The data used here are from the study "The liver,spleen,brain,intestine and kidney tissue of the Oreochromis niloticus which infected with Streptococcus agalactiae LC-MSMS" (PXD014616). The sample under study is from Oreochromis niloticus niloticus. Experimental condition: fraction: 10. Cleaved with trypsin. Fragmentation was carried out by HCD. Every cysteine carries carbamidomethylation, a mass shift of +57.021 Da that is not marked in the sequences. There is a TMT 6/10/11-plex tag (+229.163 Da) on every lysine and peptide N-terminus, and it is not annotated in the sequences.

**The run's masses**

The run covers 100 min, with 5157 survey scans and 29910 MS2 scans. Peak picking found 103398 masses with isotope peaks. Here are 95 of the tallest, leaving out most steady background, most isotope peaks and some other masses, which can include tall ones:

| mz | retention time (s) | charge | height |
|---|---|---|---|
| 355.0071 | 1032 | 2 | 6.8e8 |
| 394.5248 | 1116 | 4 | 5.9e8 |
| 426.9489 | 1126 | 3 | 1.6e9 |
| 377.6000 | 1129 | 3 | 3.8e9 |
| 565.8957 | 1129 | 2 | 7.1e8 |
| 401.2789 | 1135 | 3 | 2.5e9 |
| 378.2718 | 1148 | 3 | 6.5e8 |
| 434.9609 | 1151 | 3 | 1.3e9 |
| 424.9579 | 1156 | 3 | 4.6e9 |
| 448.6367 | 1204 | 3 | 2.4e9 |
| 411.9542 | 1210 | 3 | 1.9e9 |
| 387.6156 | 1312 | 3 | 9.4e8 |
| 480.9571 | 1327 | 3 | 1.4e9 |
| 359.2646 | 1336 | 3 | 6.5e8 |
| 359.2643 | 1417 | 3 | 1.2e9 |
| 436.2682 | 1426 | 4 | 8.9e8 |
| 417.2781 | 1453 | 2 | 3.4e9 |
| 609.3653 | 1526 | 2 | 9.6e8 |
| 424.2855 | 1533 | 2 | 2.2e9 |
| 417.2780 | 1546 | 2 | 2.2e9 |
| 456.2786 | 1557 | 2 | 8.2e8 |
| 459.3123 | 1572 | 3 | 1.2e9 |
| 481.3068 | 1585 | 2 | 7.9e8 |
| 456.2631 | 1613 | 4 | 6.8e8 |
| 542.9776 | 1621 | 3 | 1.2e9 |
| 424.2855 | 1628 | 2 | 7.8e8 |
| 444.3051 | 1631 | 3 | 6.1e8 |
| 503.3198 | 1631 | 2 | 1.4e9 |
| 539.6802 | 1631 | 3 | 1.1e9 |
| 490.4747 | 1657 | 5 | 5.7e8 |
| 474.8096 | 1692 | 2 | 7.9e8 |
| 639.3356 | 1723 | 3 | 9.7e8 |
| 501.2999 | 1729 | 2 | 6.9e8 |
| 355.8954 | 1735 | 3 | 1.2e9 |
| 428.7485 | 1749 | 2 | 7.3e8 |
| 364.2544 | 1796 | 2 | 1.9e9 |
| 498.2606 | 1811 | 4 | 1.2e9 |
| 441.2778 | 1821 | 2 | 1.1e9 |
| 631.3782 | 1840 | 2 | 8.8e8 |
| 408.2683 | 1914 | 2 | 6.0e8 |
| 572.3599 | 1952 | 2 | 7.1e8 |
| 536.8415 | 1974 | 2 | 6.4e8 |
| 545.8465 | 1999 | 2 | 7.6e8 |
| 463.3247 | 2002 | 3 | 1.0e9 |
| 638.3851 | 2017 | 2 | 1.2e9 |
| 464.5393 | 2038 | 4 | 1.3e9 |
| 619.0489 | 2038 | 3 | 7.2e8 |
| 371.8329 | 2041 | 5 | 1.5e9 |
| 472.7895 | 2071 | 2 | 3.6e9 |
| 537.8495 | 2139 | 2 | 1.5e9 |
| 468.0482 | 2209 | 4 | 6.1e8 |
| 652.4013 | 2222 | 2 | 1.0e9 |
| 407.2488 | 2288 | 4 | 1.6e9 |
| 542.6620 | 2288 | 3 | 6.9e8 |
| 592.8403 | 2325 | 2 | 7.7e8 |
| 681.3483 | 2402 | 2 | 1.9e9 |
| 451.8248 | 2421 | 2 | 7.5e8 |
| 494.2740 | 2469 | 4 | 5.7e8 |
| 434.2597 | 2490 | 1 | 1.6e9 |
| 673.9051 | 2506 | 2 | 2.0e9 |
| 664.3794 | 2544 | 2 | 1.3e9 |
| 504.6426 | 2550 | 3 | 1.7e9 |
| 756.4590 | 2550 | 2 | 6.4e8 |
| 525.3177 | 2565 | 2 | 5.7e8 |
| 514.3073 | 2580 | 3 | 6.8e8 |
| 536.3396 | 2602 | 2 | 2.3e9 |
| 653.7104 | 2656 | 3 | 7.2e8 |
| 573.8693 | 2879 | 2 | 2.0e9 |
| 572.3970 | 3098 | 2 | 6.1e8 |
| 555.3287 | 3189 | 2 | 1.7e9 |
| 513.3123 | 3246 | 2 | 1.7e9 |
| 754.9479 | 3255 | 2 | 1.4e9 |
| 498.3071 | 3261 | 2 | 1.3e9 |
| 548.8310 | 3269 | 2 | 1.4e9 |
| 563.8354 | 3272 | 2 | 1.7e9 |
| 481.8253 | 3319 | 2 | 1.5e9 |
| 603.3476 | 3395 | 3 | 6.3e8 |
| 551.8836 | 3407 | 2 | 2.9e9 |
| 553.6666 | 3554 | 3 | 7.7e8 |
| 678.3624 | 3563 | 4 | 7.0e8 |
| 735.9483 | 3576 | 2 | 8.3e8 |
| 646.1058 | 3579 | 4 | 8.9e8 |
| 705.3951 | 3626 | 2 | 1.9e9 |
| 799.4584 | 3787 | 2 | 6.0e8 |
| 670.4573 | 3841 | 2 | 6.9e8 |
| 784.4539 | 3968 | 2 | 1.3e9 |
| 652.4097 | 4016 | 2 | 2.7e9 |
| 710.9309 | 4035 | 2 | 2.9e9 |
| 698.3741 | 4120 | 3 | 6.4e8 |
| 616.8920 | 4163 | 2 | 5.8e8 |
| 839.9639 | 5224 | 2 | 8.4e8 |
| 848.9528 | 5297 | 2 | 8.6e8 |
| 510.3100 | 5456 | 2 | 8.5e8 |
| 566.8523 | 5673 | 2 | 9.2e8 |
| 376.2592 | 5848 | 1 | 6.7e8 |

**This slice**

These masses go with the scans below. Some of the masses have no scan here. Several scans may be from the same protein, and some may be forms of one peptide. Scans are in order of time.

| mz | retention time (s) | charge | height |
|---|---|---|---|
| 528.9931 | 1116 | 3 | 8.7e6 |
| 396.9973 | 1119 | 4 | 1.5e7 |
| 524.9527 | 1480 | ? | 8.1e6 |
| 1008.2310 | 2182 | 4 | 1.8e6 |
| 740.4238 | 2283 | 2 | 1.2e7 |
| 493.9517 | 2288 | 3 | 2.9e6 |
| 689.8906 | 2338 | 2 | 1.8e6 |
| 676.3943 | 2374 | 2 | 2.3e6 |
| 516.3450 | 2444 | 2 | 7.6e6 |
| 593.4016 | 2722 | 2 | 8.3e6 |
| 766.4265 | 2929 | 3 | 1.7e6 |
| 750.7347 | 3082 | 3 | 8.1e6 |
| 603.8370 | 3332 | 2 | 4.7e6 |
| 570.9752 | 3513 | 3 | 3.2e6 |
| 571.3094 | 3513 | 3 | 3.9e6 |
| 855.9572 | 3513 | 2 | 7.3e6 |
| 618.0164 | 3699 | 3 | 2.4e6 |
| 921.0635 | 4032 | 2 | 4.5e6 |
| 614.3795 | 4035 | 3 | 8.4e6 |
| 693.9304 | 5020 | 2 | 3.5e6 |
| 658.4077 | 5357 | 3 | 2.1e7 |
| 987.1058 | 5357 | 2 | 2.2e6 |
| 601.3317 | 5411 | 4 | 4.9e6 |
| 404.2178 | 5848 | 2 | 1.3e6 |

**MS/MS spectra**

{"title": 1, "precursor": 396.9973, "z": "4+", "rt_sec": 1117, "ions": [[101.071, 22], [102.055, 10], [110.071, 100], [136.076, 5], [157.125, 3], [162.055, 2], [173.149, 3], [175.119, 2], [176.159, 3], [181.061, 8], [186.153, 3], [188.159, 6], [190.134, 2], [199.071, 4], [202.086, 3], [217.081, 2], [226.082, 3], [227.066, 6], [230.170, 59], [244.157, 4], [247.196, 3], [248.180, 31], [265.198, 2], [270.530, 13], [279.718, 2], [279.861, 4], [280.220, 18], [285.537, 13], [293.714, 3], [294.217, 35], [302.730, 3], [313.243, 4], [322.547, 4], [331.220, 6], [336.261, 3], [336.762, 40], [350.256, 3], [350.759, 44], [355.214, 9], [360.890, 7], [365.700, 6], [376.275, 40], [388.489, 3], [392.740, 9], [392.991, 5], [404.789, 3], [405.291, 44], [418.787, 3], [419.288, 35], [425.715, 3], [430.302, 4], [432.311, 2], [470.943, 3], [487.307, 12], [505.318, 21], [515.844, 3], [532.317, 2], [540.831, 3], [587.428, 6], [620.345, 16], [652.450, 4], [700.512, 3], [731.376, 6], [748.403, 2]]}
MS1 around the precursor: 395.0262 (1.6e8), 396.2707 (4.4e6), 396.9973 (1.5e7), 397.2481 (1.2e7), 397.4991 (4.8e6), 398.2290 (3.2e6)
Candidates:
1. KLHQDEK	confident
Peak assignments:
H immonium 110.071
tag ion 230.170
b(2)++ 350.759
y(1)+ 376.275
b(3)++ 419.288
b(1)++ 294.217
Q immonium 101.071
y(2)+ 505.318
y(3)+ 620.345
y(2)-H2O+ 487.307
E immonium 102.055
p-NH3++++ 392.740
b(5)+++ 360.890
y(4)-H2O++ 365.700
y(4)-NH3+ 731.376
b(1)+ 587.428
p-NH3++++ 13C 392.991
b(4)+++ 322.547
y(2)-H2O++ 244.157
b(3)+++ 279.861
b(5)++ 540.831
b(2)+ 700.512
b(5)-NH3++ 532.317
y(4)+ 748.403

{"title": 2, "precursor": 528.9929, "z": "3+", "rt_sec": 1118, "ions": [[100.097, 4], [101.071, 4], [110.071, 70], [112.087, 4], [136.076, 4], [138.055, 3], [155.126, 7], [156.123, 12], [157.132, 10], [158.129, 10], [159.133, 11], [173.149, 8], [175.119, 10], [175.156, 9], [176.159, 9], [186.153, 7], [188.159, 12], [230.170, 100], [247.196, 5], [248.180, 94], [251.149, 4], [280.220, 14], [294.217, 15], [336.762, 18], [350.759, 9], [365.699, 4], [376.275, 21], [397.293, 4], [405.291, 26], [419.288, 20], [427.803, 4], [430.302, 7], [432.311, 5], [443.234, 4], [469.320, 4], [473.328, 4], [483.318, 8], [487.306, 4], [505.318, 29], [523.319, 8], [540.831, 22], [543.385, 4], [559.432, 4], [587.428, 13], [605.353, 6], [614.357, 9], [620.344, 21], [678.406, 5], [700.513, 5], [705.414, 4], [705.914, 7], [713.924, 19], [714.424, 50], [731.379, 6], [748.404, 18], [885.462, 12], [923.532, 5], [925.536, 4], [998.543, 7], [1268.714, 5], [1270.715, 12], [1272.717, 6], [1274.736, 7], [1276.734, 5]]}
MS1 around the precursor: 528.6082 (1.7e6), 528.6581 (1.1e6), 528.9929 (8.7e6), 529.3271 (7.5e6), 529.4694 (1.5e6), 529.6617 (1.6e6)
Same neutral mass as scan 1, at another charge and at about the same time. Recurring here: that scan's b(2)+, b(2)++, b(3)++, b(5)++, y(1)+, y(2)+, y(3)+ and y(4)+.
Candidates:
1. KLHQDEK	confident
Peak assignments:
tag ion 230.170
H immonium 110.071
y(2)+ 505.318
b(5)++ 540.831
y(1)+ 376.275
y(3)+ 620.344
b(3)++ 419.288
y(4)+ 748.404
b(1)++ 294.217
b(1)+ 587.428
y(5)+ 885.462
b(2)++ 350.759
b(4)++ 483.318
p-NH3+++ 523.319
y(6)+ 998.543
b(6)++ 605.353
y(4)-NH3+ 731.379
b(2)+ 700.513
Q immonium 101.071
y(5)++ 443.234
a(1)+ 559.432
y(2)-H2O+ 487.306
y(4)-H2O++ 365.699

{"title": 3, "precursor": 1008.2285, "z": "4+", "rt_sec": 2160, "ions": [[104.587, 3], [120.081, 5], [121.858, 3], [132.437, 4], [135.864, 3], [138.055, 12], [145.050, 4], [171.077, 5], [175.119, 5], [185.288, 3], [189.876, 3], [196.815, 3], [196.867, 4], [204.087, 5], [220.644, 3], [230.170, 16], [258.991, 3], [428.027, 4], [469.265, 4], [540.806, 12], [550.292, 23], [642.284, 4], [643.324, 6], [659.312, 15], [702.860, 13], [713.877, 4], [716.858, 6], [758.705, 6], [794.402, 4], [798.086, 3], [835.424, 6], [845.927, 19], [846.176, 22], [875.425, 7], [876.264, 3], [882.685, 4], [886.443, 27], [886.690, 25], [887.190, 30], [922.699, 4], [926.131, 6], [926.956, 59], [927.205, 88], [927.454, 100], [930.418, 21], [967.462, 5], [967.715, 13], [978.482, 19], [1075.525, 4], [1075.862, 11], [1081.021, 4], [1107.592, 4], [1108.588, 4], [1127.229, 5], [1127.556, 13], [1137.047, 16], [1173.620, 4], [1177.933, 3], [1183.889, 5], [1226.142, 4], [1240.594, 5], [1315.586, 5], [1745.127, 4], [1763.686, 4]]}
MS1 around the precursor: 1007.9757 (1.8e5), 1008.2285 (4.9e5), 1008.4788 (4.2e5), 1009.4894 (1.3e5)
Candidates: no confident match

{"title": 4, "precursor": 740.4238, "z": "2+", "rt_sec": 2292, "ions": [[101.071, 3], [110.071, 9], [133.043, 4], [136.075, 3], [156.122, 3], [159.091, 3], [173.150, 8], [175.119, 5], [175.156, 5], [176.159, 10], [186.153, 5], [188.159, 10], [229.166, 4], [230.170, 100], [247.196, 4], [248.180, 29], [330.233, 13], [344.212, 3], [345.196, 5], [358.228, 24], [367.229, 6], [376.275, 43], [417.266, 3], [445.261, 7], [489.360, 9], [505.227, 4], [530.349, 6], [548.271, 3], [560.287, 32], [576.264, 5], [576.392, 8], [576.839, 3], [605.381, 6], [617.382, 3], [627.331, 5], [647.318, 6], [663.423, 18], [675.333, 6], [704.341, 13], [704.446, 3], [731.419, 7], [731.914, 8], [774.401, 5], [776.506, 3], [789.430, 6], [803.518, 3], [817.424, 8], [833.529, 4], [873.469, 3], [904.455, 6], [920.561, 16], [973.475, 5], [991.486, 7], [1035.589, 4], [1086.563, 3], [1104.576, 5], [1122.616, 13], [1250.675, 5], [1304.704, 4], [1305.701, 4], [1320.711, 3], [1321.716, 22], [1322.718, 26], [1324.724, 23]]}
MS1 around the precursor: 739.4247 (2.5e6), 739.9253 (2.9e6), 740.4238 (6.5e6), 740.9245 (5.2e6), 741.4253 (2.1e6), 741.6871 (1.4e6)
Candidates:
1. QSDSGISSIK	confident
Peak assignments:
tag ion 230.170
y(1)+ 376.275
b(3)+ 560.287
b(1)+ 358.228
y(4)+ 663.423
y(7)+ 920.561
b(5)+ 704.341
a(1)+ 330.233
y(9)+ 1122.616
y(2)+ 489.360
p-NH3++ 731.914
y(3)+ 576.392
b(6)+ 817.424
b(8)+ 991.486
b(2)+ 445.261
p-H2O++ 731.419
b(4)+ 647.318
a(6)+ 789.430
b(7)+ 904.455
b(9)+ 1104.576
b(8)-H2O+ 973.475
y(6)+ 833.529
y(8)+ 1035.589
y(5)+ 776.506
b(9)-H2O+ 1086.563
y(6)++ 417.266
Q immonium 101.071
Looks chimeric with: DCAVVVTQK, charge 2, m/z 739.42; its peaks: b(2)+ 505.227, b(3)+ 576.264, y(3)+ 605.381, b(4)+ 675.333, y(4)+ 704.446, b(5)+ 774.401, y(5)+ 803.518, b(6)+ 873.469

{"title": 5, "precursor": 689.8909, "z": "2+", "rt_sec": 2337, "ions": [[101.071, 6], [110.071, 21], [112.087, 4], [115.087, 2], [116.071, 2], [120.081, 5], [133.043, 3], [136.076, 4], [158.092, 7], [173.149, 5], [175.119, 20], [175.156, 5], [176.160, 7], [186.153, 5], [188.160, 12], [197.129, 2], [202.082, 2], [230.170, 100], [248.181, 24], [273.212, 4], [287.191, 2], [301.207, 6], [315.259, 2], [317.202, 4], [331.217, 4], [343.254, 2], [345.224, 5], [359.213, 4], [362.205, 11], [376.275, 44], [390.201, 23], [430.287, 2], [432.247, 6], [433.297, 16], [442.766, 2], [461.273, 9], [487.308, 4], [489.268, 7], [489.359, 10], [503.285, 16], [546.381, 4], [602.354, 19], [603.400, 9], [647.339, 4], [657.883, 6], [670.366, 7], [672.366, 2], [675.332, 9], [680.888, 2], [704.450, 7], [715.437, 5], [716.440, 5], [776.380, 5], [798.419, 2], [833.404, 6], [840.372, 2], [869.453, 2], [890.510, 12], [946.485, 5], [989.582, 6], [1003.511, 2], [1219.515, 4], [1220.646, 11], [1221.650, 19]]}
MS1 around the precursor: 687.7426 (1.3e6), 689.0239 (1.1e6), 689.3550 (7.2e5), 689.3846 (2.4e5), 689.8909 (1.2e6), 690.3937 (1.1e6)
Candidates:
1. CVGETGIGK	possible
2. CVGETGLGK	possible
The sequence fits with Ile and with Leu.
Peak assignments under the best match:
tag ion 230.170
y(1)+ 376.275
b(1)+ 390.201
y(2)+ 433.297
y(7)+ 890.510
a(1)+ 362.205
y(4)+ 603.400
a(2)+ 461.273
b(4)+ 675.332
y(5)+ 704.450
b(2)+ 489.268
y(8)+ 989.582
b(6)+ 833.404
b(7)+ 946.485
b(5)+ 776.380
y(3)+ 546.381
a(4)+ 647.339
C(cam) immonium 133.043
b(8)+ 1003.511
p-H2O++ 680.888

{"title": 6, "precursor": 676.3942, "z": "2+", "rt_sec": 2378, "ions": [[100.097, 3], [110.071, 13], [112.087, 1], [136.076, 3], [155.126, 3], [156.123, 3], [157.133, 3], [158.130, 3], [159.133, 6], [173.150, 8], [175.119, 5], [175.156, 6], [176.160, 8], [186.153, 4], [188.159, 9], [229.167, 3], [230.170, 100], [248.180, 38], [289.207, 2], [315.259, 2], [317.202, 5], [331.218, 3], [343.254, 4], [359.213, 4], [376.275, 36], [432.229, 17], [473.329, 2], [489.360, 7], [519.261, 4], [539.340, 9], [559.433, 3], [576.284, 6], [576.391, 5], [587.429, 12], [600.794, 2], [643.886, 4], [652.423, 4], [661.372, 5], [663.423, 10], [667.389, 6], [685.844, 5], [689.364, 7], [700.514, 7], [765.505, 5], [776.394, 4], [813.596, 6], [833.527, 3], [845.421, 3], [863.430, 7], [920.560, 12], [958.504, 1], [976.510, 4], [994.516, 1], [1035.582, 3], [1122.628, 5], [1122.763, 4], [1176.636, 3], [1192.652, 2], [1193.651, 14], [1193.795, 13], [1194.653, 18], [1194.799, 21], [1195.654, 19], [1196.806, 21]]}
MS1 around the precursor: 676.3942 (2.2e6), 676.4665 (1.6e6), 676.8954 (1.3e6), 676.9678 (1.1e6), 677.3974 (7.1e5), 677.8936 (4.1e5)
Compared with scan 4, this peptide measures about 128.06 Da lighter. The peaks in common include that scan's y(1)+, y(2)+, y(3)+, y(4)+, y(6)+, y(7)+ and y(8)+. Moved by the same mass: that scan's b(2)+ to 317.202 (b(1)+ here), b(3)+ to 432.229 (b(2)+ here), b(4)+ to 519.261 (b(3)+ here), b(5)+ to 576.284 (b(4)+ here), b(6)+ to 689.364 (b(5)+ here).
Candidates:
1. SDSGISSIK	confident
Peak assignments:
tag ion 230.170
y(1)+ 376.275
b(2)+ 432.229
y(7)+ 920.560
y(4)+ 663.423
b(7)+ 863.430
y(2)+ 489.360
b(5)+ 689.364
p-H2O++ 667.389
b(4)+ 576.284
y(3)+ 576.391
a(5)+ 661.372
b(1)+ 317.202
b(8)+ 976.510
b(3)+ 519.261
b(6)+ 776.394
b(7)-H2O+ 845.421
y(6)+ 833.527
y(8)+ 1035.582
a(1)+ 289.207
b(8)-H2O+ 958.504

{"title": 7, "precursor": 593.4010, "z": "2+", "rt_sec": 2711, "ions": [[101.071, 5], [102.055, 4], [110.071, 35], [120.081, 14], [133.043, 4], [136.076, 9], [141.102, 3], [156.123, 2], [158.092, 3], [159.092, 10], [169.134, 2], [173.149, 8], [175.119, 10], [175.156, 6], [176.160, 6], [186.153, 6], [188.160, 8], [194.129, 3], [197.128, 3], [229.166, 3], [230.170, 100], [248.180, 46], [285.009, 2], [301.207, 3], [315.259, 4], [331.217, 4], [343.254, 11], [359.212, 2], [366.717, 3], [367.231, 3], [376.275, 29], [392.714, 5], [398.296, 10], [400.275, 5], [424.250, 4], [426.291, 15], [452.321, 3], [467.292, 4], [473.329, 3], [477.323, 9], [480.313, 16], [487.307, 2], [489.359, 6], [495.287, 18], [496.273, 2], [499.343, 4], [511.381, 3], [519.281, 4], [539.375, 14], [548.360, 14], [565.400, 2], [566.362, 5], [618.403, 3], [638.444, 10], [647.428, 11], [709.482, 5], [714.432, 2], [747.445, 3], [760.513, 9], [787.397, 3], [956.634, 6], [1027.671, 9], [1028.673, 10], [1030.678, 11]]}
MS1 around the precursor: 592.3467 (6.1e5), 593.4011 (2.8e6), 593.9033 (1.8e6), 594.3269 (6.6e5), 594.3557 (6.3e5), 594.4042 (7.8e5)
Candidates:
1. PVLVATK	confident
Peak assignments:
tag ion 230.170
y(1)+ 376.275
b(2)+ 426.291
y(3)+ 548.360
b(3)+ 539.375
y(4)+ 647.428
a(2)+ 398.296
b(4)+ 638.444
y(2)+ 477.323
y(5)+ 760.513
b(5)+ 709.482
a(3)+ 511.381

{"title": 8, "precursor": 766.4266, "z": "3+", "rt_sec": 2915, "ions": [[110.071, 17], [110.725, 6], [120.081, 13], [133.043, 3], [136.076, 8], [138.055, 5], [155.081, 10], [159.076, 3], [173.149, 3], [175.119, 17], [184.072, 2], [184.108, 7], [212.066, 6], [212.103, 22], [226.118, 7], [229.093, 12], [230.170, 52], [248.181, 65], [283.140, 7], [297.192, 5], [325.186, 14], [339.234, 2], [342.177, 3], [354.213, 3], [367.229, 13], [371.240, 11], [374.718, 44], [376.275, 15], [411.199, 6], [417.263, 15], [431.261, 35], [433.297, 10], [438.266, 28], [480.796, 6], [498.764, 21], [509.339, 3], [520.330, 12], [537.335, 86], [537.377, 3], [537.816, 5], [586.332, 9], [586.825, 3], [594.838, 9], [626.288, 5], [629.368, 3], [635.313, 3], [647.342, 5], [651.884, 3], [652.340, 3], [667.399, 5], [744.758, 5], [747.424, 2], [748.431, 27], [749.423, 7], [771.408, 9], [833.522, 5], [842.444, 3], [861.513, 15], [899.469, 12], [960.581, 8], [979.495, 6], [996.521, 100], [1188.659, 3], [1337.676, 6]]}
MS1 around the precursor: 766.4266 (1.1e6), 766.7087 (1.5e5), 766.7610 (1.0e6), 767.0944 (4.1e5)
Candidates:
1. HAVPNLVNNLPGAGQSQPVR	confident
Peak assignments:
y(10)+ 996.521
b(3)+ 537.335
tag ion 230.170
b(5)++ 374.718
b(6)++ 431.261
b(2)+ 438.266
b(5)+ 748.431
int. PN 212.103
y(10)++ 498.764
y(1)+ 175.119
H immonium 110.071
b(6)+ 861.513
int. PNL 325.186
b(1)+ 367.229
int. NN 229.093
y(9)+ 899.469
y(3)+ 371.240
int. PG 155.081
y(7)+ 771.408
b(9)++ 594.838
y(5)+ 586.332
b(7)+ 960.581
int. QP 226.118
int. PN-CO 184.108
int. PGAG 283.140
int. PGAGQ 411.199
y(10)-NH3+ 979.495
b(7)++ 480.796
b(8)++ 537.816
a(6)+ 833.522
int. PNLVNN 652.340
y(3)-NH3+ 354.213
y(8)+ 842.444
int. NNL 342.177
b(9)+ 1188.659
a(3)+ 509.339
a(1)+ 339.234

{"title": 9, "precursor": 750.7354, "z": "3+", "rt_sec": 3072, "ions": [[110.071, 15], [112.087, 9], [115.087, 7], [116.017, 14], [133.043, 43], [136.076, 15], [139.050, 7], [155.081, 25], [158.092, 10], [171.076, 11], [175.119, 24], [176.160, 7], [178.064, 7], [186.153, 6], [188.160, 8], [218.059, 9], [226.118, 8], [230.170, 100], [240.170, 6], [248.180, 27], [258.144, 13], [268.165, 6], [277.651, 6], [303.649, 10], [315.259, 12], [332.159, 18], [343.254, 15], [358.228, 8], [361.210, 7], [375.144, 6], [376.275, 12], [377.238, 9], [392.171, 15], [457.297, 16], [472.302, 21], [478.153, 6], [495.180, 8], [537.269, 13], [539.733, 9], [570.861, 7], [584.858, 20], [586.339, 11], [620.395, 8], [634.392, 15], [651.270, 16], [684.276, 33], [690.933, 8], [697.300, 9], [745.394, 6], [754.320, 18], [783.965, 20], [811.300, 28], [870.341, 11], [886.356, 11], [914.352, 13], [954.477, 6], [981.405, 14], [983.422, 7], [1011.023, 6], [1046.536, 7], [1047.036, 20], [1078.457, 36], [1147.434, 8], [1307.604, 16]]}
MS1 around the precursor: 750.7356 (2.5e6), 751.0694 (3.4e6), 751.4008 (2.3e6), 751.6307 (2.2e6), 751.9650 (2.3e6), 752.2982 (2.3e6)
Candidates:
1. INEKPQVIADYECGR	confident
Peak assignments:
tag ion 230.170
C(cam) immonium 133.043
y(5)+ 684.276
y(1)+ 175.119
b(4)++ 472.302
b(6)++ 584.858
b(10)++ 783.965
y(11)+ 1307.604
b(2)+ 457.297
b(7)++ 634.392
Y immonium 136.076
y(3)+ 392.171
b(1)+ 343.254
a(1)+ 315.259
y(7)+ 870.341
b(3)+ 586.339
y(1)-NH3+ 158.092
R-NH3 immonium 112.087
b(8)++ 690.933
y(8)+ 983.422
y(3)-NH3+ 375.144
y(14)++ 954.477

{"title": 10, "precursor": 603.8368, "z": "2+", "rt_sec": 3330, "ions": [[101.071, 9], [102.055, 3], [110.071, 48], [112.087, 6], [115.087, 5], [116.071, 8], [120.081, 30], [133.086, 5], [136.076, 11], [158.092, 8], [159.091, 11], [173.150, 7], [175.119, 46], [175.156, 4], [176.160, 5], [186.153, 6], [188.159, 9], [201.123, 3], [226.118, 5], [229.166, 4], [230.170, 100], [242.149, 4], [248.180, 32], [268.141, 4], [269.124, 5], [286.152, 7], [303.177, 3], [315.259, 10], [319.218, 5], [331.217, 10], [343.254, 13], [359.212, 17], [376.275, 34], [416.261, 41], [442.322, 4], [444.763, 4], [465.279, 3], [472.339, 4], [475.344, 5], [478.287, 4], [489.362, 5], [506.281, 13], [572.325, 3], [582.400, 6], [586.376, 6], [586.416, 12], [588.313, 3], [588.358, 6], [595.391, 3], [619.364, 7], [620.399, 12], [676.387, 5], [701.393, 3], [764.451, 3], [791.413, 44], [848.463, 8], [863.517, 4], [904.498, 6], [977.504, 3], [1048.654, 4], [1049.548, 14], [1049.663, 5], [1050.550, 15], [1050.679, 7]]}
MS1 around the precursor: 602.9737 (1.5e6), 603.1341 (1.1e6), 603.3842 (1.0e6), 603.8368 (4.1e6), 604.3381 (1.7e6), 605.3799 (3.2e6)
Candidates:
1. EFLGDLQR	confident
Peak assignments:
tag ion 230.170
y(1)+ 175.119
b(5)+ 791.413
y(3)+ 416.261
F immonium 120.081
b(1)+ 359.212
b(2)+ 506.281
a(1)+ 331.217
Q immonium 101.071
y(7)+ 848.463
y(1)-NH3+ 158.092
b(3)+ 619.364
y(2)-NH3+ 286.152
R-NH3 immonium 112.087
b(6)+ 904.498
b(4)+ 676.387
a(2)+ 478.287
y(6)+ 701.393
y(2)+ 303.177
E immonium 102.055
y(5)+ 588.313

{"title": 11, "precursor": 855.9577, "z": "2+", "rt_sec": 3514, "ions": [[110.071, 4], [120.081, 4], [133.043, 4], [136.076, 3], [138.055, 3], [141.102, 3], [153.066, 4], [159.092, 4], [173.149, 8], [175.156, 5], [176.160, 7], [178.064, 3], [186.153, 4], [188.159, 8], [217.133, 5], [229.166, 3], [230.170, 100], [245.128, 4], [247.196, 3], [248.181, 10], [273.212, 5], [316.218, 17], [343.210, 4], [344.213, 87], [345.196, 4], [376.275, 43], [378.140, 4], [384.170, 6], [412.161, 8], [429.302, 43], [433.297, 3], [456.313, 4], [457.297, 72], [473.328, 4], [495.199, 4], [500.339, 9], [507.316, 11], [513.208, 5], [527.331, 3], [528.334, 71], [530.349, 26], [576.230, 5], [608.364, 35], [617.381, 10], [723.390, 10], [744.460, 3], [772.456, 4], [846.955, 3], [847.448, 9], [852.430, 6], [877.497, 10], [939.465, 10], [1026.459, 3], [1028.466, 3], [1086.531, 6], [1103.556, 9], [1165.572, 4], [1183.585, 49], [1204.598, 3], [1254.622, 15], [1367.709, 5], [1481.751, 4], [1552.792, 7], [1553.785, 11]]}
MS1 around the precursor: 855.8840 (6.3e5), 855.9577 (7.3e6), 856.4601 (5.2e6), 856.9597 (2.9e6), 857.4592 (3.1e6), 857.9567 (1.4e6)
Candidates:
1. NIAPFSEDTMK	confident
Peak assignments:
tag ion 230.170
b(1)+ 344.213
b(2)+ 457.297
b(3)+ 528.334
y(8)+ 1183.585
a(2)+ 429.302
y(1)+ 376.275
y(3)+ 608.364
a(1)+ 316.218
y(9)+ 1254.622
y(2)+ 507.316
y(4)+ 723.390
y(6)+ 939.465
a(3)+ 500.339
b(8)+ 1103.556
p-NH3++ 847.448
y(7)+ 1086.531
y(5)+ 852.430
int. PF-CO 217.133
y(10)+ 1367.709
int. PFSED 576.230
F immonium 120.081
int. PF 245.128
b(5)+ 772.456
y(8)-H2O+ 1165.572
p-H2O++ 846.955
b(9)+ 1204.598
a(5)+ 744.460

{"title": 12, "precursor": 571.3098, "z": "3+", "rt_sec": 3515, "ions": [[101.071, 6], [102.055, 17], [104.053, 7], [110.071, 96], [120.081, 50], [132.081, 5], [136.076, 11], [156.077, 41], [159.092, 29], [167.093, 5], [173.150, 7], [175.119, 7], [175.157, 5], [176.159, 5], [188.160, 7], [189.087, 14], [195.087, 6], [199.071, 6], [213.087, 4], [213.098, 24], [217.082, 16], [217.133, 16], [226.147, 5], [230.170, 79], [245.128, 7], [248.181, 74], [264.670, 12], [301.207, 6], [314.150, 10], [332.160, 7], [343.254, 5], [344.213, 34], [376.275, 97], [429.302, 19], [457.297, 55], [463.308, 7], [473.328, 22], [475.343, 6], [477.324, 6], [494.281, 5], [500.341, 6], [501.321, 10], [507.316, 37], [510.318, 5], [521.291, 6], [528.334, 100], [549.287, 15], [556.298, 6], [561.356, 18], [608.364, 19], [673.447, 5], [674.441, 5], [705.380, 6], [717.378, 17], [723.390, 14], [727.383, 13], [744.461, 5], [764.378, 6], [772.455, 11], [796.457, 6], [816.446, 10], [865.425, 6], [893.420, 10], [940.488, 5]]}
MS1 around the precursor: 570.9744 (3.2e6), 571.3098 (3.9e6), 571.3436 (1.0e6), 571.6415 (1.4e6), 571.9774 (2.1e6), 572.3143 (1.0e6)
Candidates:
1. NIAPFSEDTMK picked at isotope +1	confident
Peak assignments:
b(3)+ 528.334
y(1)+ 376.275
tag ion 230.170
b(2)+ 457.297
F immonium 120.081
y(2)+ 507.316
b(1)+ 344.213
y(3)+ 608.364
a(2)+ 429.302
E immonium 102.055
y(4)+ 723.390
b(5)+ 772.455
int. PFS-H2O 314.150
M immonium 104.053
int. PFS 332.160
y(4)-H2O+ 705.380
a(3)+ 500.341
a(5)+ 744.461
b(3)-H2O+ 510.318

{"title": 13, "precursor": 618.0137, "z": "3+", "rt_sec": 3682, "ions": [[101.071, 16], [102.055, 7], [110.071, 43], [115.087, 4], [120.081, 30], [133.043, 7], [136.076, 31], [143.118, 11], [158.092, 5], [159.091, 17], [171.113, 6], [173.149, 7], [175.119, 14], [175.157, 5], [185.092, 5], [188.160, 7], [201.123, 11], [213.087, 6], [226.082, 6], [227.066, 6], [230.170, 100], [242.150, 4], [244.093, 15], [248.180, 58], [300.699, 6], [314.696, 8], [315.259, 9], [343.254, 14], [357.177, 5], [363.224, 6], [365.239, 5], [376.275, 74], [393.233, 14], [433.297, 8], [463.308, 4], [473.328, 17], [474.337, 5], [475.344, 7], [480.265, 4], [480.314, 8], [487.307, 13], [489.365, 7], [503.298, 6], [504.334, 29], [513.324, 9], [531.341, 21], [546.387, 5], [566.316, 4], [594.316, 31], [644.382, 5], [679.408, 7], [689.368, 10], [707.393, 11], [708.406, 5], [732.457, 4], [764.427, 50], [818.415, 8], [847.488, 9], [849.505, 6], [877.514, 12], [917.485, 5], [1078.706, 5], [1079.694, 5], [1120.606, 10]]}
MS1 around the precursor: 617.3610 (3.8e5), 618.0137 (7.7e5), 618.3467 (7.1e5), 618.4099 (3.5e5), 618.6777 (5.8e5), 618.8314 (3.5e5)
Candidates:
1. YSNLGLQDIDQK	probable
Peak assignments:
y(1)+ 376.275
b(5)+ 764.427
b(3)+ 594.316
Y immonium 136.076
y(2)+ 504.334
Q immonium 101.071
b(1)+ 393.233
y(2)-NH3+ 487.307
b(6)+ 877.514
b(4)+ 707.393
b(8)+ 1120.606
y(5)+ 847.488
a(4)+ 679.408
a(1)+ 365.239
b(2)+ 480.265
y(4)+ 732.457
a(3)+ 566.316

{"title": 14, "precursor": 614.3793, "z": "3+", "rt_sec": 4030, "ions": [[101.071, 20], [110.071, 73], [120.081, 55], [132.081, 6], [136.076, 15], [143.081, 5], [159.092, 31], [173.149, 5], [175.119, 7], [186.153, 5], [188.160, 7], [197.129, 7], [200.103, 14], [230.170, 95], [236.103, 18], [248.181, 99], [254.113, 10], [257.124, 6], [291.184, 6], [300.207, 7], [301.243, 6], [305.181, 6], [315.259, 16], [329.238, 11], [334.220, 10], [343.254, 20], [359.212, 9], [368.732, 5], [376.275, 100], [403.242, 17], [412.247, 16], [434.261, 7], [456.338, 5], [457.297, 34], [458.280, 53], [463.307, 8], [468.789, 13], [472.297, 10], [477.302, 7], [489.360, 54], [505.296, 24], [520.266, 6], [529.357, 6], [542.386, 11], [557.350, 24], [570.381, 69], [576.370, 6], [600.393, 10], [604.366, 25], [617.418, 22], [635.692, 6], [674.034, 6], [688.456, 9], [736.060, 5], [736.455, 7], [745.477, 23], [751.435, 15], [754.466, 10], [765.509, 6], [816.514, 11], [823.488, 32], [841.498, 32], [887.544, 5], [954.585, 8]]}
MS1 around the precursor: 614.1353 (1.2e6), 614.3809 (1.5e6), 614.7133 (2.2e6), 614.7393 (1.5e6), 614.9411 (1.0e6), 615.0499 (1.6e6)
Candidates:
1. VQLPSSLAAGAQLK	confident
Peak assignments:
y(1)+ 376.275
tag ion 230.170
b(3)+ 570.381
y(2)+ 489.360
b(2)+ 457.297
b(6)+ 841.498
b(6)-H2O+ 823.488
y(5)+ 745.477
y(3)+ 617.418
Q immonium 101.071
int. AAG 200.103
b(1)+ 329.238
y(6)+ 816.514
a(3)+ 542.386
b(5)+ 754.466
y(3)-NH3+ 600.393
y(4)+ 688.456
b(7)+ 954.585
b(5)-H2O+ 736.455
int. GAQ 257.124
a(1)+ 301.243
y(7)+ 887.544

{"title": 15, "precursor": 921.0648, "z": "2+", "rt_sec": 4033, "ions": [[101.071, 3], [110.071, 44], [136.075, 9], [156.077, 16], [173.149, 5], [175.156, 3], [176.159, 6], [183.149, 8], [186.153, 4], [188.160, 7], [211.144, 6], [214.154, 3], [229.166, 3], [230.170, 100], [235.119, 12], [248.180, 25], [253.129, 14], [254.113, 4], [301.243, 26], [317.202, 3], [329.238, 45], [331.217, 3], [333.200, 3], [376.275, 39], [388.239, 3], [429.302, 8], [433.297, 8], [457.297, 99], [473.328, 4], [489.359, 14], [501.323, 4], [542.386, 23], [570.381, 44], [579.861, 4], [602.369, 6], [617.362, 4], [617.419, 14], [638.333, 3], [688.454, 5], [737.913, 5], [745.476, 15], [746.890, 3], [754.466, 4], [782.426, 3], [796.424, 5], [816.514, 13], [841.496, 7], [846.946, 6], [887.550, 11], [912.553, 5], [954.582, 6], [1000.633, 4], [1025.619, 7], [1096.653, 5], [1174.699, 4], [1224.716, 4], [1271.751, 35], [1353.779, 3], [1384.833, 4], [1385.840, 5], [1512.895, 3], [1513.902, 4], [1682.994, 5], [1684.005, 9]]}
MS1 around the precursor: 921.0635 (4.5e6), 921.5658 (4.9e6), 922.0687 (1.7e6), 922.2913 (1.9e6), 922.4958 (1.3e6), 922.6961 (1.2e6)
The same neutral mass as scan 14, at another charge and at about the same time. Shared peaks include scan 14's b(7)+, y(1)+, y(2)+, y(3)+, y(4)+, y(5)+, y(6)+ and y(7)+.
Candidates:
1. VQLPSSLAAGAQLK	confident
Peak assignments:
tag ion 230.170
b(2)+ 457.297
b(1)+ 329.238
b(3)+ 570.381
y(1)+ 376.275
y(11)+ 1271.751
a(1)+ 301.243
a(3)+ 542.386
y(5)+ 745.476
y(2)+ 489.359
y(3)+ 617.419
y(6)+ 816.514
y(7)+ 887.550
a(2)+ 429.302
int. LP-CO 183.149
b(6)+ 841.496
b(8)+ 1025.619
b(7)+ 954.582
int. LP 211.144
y(4)+ 688.454
y(12)+ 13C 1385.840
p-NH3++ 912.553
b(9)+ 1096.653
y(10)+ 1174.699
b(11)+ 1224.716
y(13)+ 13C 1513.902
y(12)+ 1384.833
b(5)+ 754.466
y(8)+ 1000.633
Q immonium 101.071
y(13)+ 1512.895

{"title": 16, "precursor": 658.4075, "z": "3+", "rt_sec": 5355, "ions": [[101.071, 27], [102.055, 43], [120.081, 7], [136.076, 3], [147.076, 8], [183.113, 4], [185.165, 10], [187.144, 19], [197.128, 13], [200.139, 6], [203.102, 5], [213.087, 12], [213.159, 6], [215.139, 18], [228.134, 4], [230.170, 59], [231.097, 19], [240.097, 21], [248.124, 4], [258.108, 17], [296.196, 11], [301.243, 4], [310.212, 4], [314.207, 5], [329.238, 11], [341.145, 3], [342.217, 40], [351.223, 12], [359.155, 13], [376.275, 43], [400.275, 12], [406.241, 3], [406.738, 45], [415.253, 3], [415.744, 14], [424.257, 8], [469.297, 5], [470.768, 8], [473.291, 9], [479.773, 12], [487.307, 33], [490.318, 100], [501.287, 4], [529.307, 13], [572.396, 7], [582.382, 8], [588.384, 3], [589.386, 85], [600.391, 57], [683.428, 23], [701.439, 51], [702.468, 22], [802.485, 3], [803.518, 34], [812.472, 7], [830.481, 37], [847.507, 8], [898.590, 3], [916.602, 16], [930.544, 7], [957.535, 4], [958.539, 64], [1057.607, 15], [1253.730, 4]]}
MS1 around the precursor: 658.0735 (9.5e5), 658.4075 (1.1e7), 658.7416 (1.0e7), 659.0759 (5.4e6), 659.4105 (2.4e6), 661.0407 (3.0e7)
Candidates:
1. VASITEQVLTLVNK	confident
Peak assignments:
y(2)+ 490.318
y(3)+ 589.386
b(7)+ 958.539
tag ion 230.170
b(4)+ 600.391
b(5)+ 701.439
E immonium 102.055
y(1)+ 376.275
b(6)+ 830.481
y(5)+ 803.518
b(3)+ 487.307
Q immonium 101.071
b(5)-H2O+ 683.428
y(4)+ 702.468
int. EQ-H2O 240.097
int. TE 231.097
int. IT-CO 187.144
int. IT 215.139
int. EQ 258.108
y(6)+ 916.602
b(8)+ 1057.607
int. IT-H2O 197.128
int. TEQ 359.155
b(2)+ 400.275
int. TE-H2O 213.087
b(1)+ 329.238
int. VLT-H2O 296.196
int. VL-CO 185.165
y(2)-NH3+ 473.291
b(4)-H2O+ 582.382
a(4)+ 572.396
a(7)+ 930.544
b(6)-H2O+ 812.472
int. QV-CO 200.139
int. VL 213.159
int. TE-CO 203.102
int. VLT 314.207
b(3)-H2O+ 469.297
b(10)-H2O+ 1253.730
a(1)+ 301.243
int. QV 228.134
y(6)-H2O+ 898.590
int. TEQ-H2O 341.145
a(6)+ 802.485

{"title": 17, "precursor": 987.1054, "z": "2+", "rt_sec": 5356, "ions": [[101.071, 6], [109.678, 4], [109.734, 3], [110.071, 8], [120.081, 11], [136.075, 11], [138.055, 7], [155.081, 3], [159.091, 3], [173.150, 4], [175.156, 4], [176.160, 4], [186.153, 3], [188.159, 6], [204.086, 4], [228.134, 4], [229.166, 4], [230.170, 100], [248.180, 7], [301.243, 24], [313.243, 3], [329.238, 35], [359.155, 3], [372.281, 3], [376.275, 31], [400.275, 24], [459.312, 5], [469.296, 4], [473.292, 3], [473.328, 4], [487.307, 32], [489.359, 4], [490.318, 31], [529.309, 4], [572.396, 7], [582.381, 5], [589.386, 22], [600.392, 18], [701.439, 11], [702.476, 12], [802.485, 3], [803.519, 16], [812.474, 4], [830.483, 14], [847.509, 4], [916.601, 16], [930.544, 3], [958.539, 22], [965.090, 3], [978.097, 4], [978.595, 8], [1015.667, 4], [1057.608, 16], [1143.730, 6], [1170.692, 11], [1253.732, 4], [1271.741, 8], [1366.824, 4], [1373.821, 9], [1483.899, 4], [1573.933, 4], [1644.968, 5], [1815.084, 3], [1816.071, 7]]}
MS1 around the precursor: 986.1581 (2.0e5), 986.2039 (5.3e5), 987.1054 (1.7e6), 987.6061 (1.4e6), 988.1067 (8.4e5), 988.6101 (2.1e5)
The same neutral mass as scan 16, at another charge and at about the same time. Recurring here: that scan's b(7)+, b(8)+, y(1)+, y(2)+, y(3)+, y(4)+, y(5)+ and y(6)+.
Candidates:
1. VASITEQVLTLVNK	confident
Peak assignments:
tag ion 230.170
b(1)+ 329.238
b(3)+ 487.307
y(2)+ 490.318
y(1)+ 376.275
b(2)+ 400.275
a(1)+ 301.243
b(7)+ 958.539
y(3)+ 589.386
b(4)+ 600.392
y(5)+ 803.519
b(8)+ 1057.608
y(6)+ 916.601
b(6)+ 830.483
y(4)+ 702.476
b(9)+ 1170.692
b(5)+ 701.439
y(10)+ 1373.821
p-NH3++ 978.595
b(10)+ 1271.741
a(4)+ 572.396
y(8)+ 1143.730
Q immonium 101.071
a(3)+ 459.312
y(13)+ 1644.968
b(4)-H2O+ 582.381
b(10)-H2O+ 1253.732
int. QV 228.134
y(7)+ 1015.667
p-H2O++ 978.097
b(12)+ 1483.899
b(3)-H2O+ 469.296
b(6)-H2O+ 812.474
b(11)-H2O+ 1366.824
y(12)+ 1573.933
int. TEQ 359.155
a(2)+ 372.281
a(6)+ 802.485
a(7)+ 930.544
y(2)-NH3+ 473.292

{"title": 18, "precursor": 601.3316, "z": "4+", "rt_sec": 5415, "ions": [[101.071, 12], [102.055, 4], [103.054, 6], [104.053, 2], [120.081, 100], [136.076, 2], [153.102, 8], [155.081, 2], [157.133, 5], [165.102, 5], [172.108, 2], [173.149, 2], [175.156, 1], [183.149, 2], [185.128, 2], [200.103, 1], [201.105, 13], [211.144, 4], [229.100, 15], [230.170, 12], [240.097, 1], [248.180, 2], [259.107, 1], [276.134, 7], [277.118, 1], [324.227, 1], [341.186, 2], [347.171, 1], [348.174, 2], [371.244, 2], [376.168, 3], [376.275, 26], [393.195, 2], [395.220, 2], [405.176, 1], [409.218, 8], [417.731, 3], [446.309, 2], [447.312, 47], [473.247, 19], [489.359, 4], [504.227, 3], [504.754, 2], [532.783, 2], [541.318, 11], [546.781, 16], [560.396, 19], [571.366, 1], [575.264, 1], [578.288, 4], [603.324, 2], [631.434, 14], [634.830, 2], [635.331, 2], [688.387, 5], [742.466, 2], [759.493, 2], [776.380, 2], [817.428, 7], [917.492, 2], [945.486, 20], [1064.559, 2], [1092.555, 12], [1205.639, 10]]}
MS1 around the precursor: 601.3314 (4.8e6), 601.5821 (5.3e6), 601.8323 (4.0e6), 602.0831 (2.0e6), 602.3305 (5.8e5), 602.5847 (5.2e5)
Candidates: unidentified

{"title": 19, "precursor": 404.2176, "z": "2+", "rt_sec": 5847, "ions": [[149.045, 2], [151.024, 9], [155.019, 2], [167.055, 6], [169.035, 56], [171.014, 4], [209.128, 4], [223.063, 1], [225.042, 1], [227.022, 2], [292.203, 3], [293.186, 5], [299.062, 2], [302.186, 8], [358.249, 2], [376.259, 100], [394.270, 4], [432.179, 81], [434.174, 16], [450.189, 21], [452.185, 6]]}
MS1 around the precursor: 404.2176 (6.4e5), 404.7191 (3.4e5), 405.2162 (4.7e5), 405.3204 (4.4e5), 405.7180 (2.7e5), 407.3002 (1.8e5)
Candidates: unidentified

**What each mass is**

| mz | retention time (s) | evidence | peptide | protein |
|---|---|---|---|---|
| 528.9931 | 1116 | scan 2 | KLHQDEK | SEPTIN6 |
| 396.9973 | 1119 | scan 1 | KLHQDEK | SEPTIN6 |
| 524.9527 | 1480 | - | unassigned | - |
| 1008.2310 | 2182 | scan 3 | unassigned | - |
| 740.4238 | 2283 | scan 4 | QSDSGISSIK | RPN1 |
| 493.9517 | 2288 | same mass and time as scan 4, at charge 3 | QSDSGISSIK | RPN1 |
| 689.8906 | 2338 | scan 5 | CVGETGIGK (I or L uncertain) | SEPTIN6 |
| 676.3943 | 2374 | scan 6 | SDSGISSIK | RPN1 |
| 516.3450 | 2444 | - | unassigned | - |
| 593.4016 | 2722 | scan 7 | PVLVATK | RPN1 |
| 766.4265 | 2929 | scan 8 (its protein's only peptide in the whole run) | HAVPNLVNNLPGAGQSQPVR | CTNND1 (rests on one peptide) |
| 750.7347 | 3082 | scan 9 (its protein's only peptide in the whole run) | INEKPQVIADYECGR | EDF1 (rests on one peptide) |
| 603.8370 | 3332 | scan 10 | EFLGDLQR | a variant or close relative of SEPTIN6 |
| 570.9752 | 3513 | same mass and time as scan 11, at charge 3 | NIAPFSEDTMK | RPN1 |
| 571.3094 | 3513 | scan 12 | NIAPFSEDTMK picked at isotope +1 | RPN1 |
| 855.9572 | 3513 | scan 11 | NIAPFSEDTMK | RPN1 |
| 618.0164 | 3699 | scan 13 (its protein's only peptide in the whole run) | YSNLGLQDIDQK | UNC93B1 (rests on one peptide) |
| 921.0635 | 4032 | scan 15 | VQLPSSLAAGAQLK | RPN1 |
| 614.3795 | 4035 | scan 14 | VQLPSSLAAGAQLK | RPN1 |
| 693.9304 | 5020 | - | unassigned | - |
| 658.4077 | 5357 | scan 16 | VASITEQVLTLVNK | RPN1 |
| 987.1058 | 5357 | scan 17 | VASITEQVLTLVNK | RPN1 |
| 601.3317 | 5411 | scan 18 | unassigned | - |
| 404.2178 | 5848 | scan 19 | unassigned | - |

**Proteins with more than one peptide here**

- Scans 1, 2, 5 and 10: 3 peptides of Septin 6 (SEPTIN6, A0A669ES27) or of its close relatives.
- Scans 4, 6, 7, 11, 12, 14, 15, 16 and 17: 6 peptides of Dolichyl-diphosphooligosaccharide--protein glycosyltransferase subunit 1 (RPN1, A0A669DJP6). These scans cover residues 108-121, 198-208, 262-271, 400-406 and 468-481 of its 600 residues.